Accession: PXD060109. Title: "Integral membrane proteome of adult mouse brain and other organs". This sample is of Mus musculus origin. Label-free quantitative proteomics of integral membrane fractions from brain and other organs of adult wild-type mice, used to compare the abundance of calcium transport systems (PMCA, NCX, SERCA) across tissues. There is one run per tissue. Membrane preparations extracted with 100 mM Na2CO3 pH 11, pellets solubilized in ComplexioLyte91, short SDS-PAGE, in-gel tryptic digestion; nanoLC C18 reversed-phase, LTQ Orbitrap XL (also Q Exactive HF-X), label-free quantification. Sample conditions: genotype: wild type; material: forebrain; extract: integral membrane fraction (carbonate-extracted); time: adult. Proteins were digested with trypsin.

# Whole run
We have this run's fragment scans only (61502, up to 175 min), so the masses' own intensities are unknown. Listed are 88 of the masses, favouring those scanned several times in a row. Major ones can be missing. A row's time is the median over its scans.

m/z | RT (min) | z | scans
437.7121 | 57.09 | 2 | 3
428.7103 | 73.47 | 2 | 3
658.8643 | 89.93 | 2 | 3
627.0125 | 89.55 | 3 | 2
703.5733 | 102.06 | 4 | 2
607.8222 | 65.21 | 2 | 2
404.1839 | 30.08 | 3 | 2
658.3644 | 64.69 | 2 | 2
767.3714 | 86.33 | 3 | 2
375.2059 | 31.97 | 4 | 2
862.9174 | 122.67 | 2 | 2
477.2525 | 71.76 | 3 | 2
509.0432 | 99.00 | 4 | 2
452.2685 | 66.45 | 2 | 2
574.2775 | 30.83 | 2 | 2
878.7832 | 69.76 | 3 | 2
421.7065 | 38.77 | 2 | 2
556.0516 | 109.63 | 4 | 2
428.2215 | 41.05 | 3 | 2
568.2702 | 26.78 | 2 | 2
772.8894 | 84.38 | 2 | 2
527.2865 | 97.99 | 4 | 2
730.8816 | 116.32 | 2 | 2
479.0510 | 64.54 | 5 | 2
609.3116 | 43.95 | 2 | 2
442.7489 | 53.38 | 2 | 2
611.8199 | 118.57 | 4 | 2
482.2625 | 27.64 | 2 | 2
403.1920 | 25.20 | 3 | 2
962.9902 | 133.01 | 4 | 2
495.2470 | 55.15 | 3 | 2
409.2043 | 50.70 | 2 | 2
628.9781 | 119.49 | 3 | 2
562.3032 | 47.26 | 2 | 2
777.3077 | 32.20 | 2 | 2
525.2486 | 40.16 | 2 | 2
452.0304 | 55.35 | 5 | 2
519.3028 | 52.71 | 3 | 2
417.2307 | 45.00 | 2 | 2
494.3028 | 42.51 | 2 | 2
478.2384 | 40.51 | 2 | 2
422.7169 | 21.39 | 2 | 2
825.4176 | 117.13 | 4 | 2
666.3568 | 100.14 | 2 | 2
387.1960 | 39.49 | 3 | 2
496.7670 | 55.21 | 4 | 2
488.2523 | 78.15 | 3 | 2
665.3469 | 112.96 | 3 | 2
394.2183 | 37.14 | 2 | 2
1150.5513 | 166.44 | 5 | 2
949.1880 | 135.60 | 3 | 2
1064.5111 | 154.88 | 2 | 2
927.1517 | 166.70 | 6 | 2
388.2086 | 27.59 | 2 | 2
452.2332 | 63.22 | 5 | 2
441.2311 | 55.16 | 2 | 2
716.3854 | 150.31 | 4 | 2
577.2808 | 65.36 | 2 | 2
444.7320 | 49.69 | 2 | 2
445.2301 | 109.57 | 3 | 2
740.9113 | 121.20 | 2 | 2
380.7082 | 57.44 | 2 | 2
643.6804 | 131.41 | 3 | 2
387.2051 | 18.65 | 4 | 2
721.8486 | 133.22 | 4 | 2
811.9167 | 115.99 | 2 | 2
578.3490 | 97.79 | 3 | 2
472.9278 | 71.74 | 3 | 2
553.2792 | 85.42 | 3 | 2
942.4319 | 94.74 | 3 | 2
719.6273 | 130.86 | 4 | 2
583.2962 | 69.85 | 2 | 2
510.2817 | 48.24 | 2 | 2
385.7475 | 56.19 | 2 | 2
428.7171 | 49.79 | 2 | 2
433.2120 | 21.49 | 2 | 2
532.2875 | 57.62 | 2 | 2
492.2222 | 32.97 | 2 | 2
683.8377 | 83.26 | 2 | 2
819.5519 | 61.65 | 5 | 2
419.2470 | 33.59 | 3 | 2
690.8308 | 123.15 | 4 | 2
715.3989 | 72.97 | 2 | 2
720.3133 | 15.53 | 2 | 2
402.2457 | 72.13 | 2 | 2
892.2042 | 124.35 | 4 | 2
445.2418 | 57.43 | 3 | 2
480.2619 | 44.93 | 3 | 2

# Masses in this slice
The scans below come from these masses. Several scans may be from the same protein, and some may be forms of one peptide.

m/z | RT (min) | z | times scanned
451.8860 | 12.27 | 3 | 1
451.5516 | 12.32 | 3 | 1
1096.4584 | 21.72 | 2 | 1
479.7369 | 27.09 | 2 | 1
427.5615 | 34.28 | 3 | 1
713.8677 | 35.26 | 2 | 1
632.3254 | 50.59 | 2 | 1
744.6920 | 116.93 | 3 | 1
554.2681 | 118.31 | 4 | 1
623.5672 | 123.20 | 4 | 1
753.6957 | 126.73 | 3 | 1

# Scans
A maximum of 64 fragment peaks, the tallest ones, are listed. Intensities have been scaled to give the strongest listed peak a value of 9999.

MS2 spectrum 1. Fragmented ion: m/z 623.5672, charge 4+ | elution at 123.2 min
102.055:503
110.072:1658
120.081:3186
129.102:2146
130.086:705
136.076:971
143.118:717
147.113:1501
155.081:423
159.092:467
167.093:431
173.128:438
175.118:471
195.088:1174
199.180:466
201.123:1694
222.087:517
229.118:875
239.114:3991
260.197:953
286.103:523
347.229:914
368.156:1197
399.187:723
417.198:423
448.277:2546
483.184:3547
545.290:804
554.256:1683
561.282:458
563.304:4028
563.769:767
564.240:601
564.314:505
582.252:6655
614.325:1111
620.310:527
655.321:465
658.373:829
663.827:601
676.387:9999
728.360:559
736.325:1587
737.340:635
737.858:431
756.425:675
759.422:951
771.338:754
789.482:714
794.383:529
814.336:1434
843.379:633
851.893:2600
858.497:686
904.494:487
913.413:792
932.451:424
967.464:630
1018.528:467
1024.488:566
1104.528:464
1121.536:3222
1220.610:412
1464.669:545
Best candidate: THEDVPGPVGHLSFNDILDTSLK
Confidence in the match: secure, 99%
Matched peaks: 147.113 is y1; 260.197 is y2; 347.229 is y3; 448.277 is y4; 563.304 is y5; 676.387 is y6; 904.494 is y8; 239.114 is b2; 368.156 is b3; 483.184 is b4; 582.252 is b5; 736.325 is b7; 417.198 is b8 2+; 932.451 is b9; 563.769 is b11 2+; 620.310 is b12 2+; 663.827 is b13 2+; 794.383 is b15 2+; 851.893 is b16 2+; 129.102 is y1-H2O; 130.086 is y1-NH3; 545.290 is y5-H2O; 658.373 is y6-H2O; 564.240 is b5-H2O; 728.360 is b14-H2O 2+; 843.379 is b16-NH3 2+; 554.256 is a5; 155.081 is int(PG); 167.093 is int(GH-CO); 173.128 is int(LS-CO); 195.088 is int(GH); 201.123 is int(LS); 229.118 is int(DI); 102.055 is imm(E); 110.072 is imm(H); 120.081 is imm(F)

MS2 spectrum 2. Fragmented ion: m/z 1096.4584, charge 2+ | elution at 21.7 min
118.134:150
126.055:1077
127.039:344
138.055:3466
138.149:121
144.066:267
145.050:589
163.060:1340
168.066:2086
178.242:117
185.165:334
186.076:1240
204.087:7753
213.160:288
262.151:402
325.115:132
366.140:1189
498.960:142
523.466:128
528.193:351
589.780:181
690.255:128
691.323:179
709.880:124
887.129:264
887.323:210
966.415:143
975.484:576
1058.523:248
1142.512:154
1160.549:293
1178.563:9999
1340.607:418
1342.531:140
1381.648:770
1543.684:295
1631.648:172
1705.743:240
Best candidate: VLSAGGN[Glycan:HexNAc2Hex5]DSR
Confidence in the match: probable, 90%
Matched peaks: 262.151 is y2; 213.160 is b2; 185.165 is a2; 138.055 is ox HexNAc fragment; 144.066 is ox HexNAc fragment; 168.066 is ox HexNAc-2H2O; 186.076 is ox HexNAc-H2O; 204.087 is ox HexNAc; 366.140 is ox HexHexNAc; 528.193 is ox Hex2HexNAc; 589.780 is Y1 2+; 691.323 is Y2 2+; 975.484 is Y0; 1178.563 is Y1; 1381.648 is Y2; 1543.684 is Y3; 1705.743 is Y4

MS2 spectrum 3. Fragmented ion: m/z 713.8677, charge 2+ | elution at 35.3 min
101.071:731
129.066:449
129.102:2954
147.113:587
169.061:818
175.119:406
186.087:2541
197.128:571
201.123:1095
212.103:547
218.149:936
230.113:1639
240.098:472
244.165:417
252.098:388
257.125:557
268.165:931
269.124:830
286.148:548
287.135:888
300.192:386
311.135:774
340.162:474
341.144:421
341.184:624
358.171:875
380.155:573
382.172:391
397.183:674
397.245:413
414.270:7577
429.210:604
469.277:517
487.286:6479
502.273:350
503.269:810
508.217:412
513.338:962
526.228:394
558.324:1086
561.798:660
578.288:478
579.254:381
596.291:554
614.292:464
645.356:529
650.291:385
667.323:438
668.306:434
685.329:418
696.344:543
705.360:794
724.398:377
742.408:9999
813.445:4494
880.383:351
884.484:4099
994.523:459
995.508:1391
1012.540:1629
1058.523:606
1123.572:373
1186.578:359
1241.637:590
Best candidate: GQTQQAAPSAPGSVK
Confidence in the match: secure, 99%
Matched peaks: 147.113 is y1; 487.286 is y5; 558.324 is y6; 645.356 is y7; 742.408 is y8; 813.445 is y9; 884.484 is y10; 1012.540 is y11; 1241.637 is y13; 186.087 is b2; 287.135 is b3; 614.292 is b6; 685.329 is b7; 129.102 is y1-H2O; 469.277 is y5-H2O; 724.398 is y8-H2O; 994.523 is y11-H2O; 995.508 is y11-NH3; 1123.572 is y12-NH3; 561.798 is y12-H2O 2+; 169.061 is b2-NH3; 269.124 is b3-H2O; 397.183 is b4-H2O; 526.228 is b5-NH3; 705.360 is parent-NH3 2+; 212.103 is int(QT-H2O); 230.113 is int(QT); 257.125 is int(QQ); 340.162 is int(QTQ-H2O); 341.184 is int(PGSV); 358.171 is int(QTQ); 429.210 is int(TQQA); 101.071 is imm(Q)

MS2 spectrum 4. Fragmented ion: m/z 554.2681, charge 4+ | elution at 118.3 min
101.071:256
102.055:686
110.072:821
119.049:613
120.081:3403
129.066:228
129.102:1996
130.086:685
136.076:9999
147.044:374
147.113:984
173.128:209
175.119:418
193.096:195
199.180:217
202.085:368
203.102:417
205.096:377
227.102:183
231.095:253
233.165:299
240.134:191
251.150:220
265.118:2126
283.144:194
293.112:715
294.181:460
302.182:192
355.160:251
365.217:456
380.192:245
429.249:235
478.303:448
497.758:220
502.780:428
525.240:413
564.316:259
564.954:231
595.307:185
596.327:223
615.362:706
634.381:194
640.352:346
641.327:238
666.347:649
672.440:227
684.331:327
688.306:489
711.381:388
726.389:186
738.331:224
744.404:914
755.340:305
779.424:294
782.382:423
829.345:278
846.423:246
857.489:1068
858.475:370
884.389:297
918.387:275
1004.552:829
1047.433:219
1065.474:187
Best candidate: YETEKNN[Ammonia-loss]GAGYFLEHLAFK
Confidence in the match: outside chance, 35%
Runners-up: YETEKN[Ammonia-loss]NGAGYFLEHLAFK (outside chance, 35%)
Matched peaks, assuming the first: 147.113 is y1; 294.181 is y2; 365.217 is y3; 478.303 is y4; 615.362 is y5; 744.404 is y6; 857.489 is y7; 429.249 is y7 2+; 1004.552 is y8; 502.780 is y8 2+; 782.382 is y14 2+; 846.423 is y15 2+; 641.327 is y17 3+; 684.331 is y18 3+; 293.112 is b2; 1047.433 is b10; 129.102 is y1-H2O; 130.086 is y1-NH3; 726.389 is y6-H2O; 265.118 is a2; 101.071 is int(GA-CO); 129.066 is int(GA); 203.102 is int(ET-CO); 231.095 is int(ET); 251.150 is int(HL); 380.192 is int(LEH); 102.055 is imm(E); 110.072 is imm(H); 120.081 is imm(F); 136.076 is imm(Y)

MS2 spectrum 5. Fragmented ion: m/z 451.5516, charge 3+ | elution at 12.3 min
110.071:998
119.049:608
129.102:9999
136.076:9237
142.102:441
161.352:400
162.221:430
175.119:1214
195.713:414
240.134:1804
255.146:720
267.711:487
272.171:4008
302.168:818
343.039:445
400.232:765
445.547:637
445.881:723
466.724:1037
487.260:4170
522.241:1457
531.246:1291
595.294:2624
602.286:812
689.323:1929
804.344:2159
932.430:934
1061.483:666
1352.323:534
Best candidate: YKEKDSDSQPR
Confidence in the match: secure, 99%
Matched peaks: 175.119 is y1; 272.171 is y2; 400.232 is y3; 487.260 is y4; 602.286 is y5; 689.323 is y6; 804.344 is y7; 932.430 is y8; 466.724 is y8 2+; 1061.483 is y9; 531.246 is y9 2+; 595.294 is y10 2+; 255.146 is y2-NH3; 522.241 is y9-H2O 2+; 445.547 is parent-H2O 3+; 445.881 is parent-NH3 3+; 136.076 is imm(Y)

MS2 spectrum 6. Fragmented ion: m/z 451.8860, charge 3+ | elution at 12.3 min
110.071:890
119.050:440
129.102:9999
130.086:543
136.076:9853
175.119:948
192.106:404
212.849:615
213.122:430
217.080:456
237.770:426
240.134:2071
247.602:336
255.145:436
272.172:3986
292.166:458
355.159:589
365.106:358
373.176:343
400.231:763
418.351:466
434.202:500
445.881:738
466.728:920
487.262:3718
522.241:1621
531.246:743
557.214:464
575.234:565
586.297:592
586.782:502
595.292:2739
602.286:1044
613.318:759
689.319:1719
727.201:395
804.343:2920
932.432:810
Best candidate: YKEKDSDSQPR via the M+1 peak
Confidence in the match: secure, 99%
Matched peaks: 175.119 is y1; 272.172 is y2; 400.231 is y3; 487.262 is y4; 602.286 is y5; 689.319 is y6; 804.343 is y7; 932.432 is y8; 466.728 is y8 2+; 531.246 is y9 2+; 595.292 is y10 2+; 292.166 is b2; 255.145 is y2-NH3; 192.106 is y3-NH3 2+; 522.241 is y9-H2O 2+; 586.297 is y10-H2O 2+; 586.782 is y10-NH3 2+; 445.881 is parent-NH3 3+; 136.076 is imm(Y)

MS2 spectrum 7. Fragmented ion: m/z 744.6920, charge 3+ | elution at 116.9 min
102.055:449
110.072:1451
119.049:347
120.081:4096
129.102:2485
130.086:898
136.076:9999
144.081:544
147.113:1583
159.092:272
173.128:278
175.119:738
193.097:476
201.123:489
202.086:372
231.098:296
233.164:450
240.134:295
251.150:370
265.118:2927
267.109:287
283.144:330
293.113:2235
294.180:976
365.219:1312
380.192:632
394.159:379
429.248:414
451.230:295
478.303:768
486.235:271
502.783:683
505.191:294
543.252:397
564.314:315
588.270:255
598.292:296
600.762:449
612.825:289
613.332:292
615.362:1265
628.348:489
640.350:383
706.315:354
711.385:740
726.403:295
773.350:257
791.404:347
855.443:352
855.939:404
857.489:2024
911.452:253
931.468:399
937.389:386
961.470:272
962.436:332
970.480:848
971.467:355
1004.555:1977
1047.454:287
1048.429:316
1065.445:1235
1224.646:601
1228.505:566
Best candidate: YETEKNN[Deamidated]GAGYFLEHLAFK
Confidence in the match: favoured, 70%
Runners-up: YETEKN[Deamidated]NGAGYFLEHLAFK (outside chance, 25%)
Matched peaks, assuming the first: 147.113 is y1; 294.180 is y2; 365.219 is y3; 478.303 is y4; 615.362 is y5; 857.489 is y7; 429.248 is y7 2+; 1004.555 is y8; 502.783 is y8 2+; 1224.646 is y10; 612.825 is y10 2+; 855.443 is y15 2+; 970.480 is y17 2+; 293.113 is b2; 394.159 is b3; 937.389 is b8; 1065.445 is b10; 1228.505 is b11; 129.102 is y1-H2O; 130.086 is y1-NH3; 911.452 is y16-NH3 2+; 961.470 is y17-H2O 2+; 505.191 is b4-H2O; 1048.429 is b10-NH3; 265.118 is a2; 231.098 is int(ET); 251.150 is int(HL); 267.109 is int(EH); 380.192 is int(LEH); 451.230 is int(EHLA); 102.055 is imm(E); 110.072 is imm(H); 120.081 is imm(F); 136.076 is imm(Y); 613.332 is y10 2+ isotope; 855.939 is y15 2+ isotope

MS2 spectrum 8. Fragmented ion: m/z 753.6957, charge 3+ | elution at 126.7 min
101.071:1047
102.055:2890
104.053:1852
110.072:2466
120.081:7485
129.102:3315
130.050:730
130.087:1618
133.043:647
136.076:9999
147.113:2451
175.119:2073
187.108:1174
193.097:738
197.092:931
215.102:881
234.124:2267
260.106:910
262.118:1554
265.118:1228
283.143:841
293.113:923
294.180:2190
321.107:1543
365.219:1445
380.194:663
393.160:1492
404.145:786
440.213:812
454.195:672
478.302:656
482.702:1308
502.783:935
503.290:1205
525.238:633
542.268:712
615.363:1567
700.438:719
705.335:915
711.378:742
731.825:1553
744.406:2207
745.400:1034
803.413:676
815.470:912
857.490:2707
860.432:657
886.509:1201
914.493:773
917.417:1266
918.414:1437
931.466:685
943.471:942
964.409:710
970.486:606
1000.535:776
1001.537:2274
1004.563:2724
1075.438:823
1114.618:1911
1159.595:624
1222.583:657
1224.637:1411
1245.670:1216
Best candidate: [Formyl]-YETEKNNGAGYFLEHLAFK
Confidence in the match: probable, 85%
Matched peaks: 147.113 is y1; 294.180 is y2; 365.219 is y3; 478.302 is y4; 615.363 is y5; 744.406 is y6; 857.490 is y7; 1004.563 is y8; 502.783 is y8 2+; 1224.637 is y10; 321.107 is b2; 454.195 is b7 2+; 964.409 is b8; 482.702 is b8 2+; 129.102 is y1-H2O; 130.087 is y1-NH3; 404.145 is b3-H2O; 1075.438 is b10-NH3; 293.113 is a2; 380.194 is int(LEH); 102.055 is imm(E); 110.072 is imm(H); 120.081 is imm(F); 136.076 is imm(Y)

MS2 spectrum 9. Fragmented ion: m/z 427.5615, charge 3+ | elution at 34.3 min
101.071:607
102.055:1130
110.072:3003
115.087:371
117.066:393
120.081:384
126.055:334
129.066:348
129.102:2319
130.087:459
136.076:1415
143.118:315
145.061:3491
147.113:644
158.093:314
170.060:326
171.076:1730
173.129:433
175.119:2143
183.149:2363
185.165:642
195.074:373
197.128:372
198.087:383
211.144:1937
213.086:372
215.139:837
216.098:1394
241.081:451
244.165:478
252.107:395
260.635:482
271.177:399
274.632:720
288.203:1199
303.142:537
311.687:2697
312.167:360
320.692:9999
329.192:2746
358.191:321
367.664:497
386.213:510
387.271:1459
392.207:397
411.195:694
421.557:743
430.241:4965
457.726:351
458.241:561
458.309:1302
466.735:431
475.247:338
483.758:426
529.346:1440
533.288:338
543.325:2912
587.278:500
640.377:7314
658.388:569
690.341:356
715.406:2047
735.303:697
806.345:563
Best candidate: QSVNHGEAAVIR
Confidence in the match: secure, 99%
Matched peaks: 175.119 is y1; 288.203 is y2; 387.271 is y3; 458.309 is y4; 529.346 is y5; 658.388 is y6; 715.406 is y7; 483.758 is y9 2+; 533.288 is y10 2+; 216.098 is b2; 158.093 is y1-NH3; 271.177 is y2-NH3; 640.377 is y6-H2O; 320.692 is y6-H2O 2+; 475.247 is y9-NH3 2+; 198.087 is b2-H2O; 411.195 is b4-H2O; 274.632 is b5-H2O 2+; 303.142 is b6-H2O 2+; 735.303 is b7-NH3; 367.664 is b7-H2O 2+; 806.345 is b8-NH3; 101.071 is a1; 421.557 is parent-H2O 3+; 252.107 is int(NH); 102.055 is imm(E); 110.072 is imm(H)

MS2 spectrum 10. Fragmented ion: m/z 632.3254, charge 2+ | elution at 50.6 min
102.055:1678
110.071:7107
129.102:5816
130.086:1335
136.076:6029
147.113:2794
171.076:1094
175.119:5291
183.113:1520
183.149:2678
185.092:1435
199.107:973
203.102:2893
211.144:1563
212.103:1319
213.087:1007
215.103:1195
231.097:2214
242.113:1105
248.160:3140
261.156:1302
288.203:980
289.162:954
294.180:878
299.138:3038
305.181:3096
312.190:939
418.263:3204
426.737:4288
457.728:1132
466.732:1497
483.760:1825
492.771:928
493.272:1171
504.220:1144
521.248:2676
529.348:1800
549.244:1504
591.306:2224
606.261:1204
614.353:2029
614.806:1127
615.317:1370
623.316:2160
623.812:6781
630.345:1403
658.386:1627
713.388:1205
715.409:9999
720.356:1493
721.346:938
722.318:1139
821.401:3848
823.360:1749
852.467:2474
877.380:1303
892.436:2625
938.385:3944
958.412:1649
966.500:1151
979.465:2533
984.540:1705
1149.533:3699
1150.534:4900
Compared with scan 9, the neutral mass is about 17.03 Da lighter. Recurring here: that scan's y1, y2, y5, y6, y7 and y9 2+.
Best candidate: [Gln->pyro-Glu]-QSVNHGEAAVIR
Confidence in the match: secure, 99%
Matched peaks: 175.119 is y1; 288.203 is y2; 529.348 is y5; 658.386 is y6; 715.409 is y7; 852.467 is y8; 426.737 is y8 2+; 966.500 is y9; 483.760 is y9 2+; 549.244 is b5; 606.261 is b6; 877.380 is b9; 171.076 is a2; 521.248 is a5; 623.316 is parent-H2O 2+; 623.812 is parent-NH3 2+; 102.055 is imm(E); 110.071 is imm(H)

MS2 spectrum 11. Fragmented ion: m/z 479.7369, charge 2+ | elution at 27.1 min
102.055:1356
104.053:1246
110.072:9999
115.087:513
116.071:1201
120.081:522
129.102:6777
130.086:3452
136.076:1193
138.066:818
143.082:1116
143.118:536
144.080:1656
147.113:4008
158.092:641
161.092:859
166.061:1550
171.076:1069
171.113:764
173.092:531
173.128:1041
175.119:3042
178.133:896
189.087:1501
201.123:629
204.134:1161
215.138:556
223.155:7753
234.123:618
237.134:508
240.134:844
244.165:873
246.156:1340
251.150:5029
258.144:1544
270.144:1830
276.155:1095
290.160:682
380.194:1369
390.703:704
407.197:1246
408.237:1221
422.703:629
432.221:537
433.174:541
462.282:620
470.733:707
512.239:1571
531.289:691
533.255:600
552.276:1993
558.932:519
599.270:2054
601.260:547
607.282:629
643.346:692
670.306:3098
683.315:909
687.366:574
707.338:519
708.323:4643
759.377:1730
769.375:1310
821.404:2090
Best candidate: HITAEMEK
Confidence in the match: secure, 99%
Matched peaks: 147.113 is y1; 276.155 is y2; 407.197 is y3; 708.323 is y6; 821.404 is y7; 251.150 is b2; 552.276 is b5; 683.315 is b6; 129.102 is y1-H2O; 130.086 is y1-NH3; 258.144 is y2-H2O; 223.155 is a2; 470.733 is parent-H2O 2+; 173.092 is int(TA); 215.138 is int(IT); 433.174 is int(TAEM); 102.055 is imm(E); 104.053 is imm(M); 110.072 is imm(H)

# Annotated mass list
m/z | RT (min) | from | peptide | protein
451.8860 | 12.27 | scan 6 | YKEKDSDSQPR via the M+1 peak | Sdk2
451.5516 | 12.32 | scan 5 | YKEKDSDSQPR | Sdk2
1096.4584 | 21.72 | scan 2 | VLSAGGN[Glycan:HexNAc2Hex5]DSR | Sdk2
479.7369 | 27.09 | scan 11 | HITAEMEK | Sdk2
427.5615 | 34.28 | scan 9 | QSVNHGEAAVIR | Sdk2
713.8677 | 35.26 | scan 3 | GQTQQAAPSAPGSVK | Sdk2
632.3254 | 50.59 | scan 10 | [Gln->pyro-Glu]-QSVNHGEAAVIR | Sdk2
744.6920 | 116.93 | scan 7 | YETEKNN[Deamidated]GAGYFLEHLAFK (site uncertain) | Uqcrc1
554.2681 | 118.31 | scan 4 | YETEKNN[Ammonia-loss]GAGYFLEHLAFK (only a guess) | Uqcrc1, if the peptide is right
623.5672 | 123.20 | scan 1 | THEDVPGPVGHLSFNDILDTSLK | Sdk2
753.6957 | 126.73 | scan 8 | [Formyl]-YETEKNNGAGYFLEHLAFK | Uqcrc1

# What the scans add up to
- Scans 1, 2, 3, 5, 6, 9, 10 and 11: 6 peptides of Protein sidekick-2 (Sdk2, Q6V4S5). These scans cover residues 126-137, 321-328, 575-584, 894-916, 1243-1253 and 1721-1735 of its 2176 residues.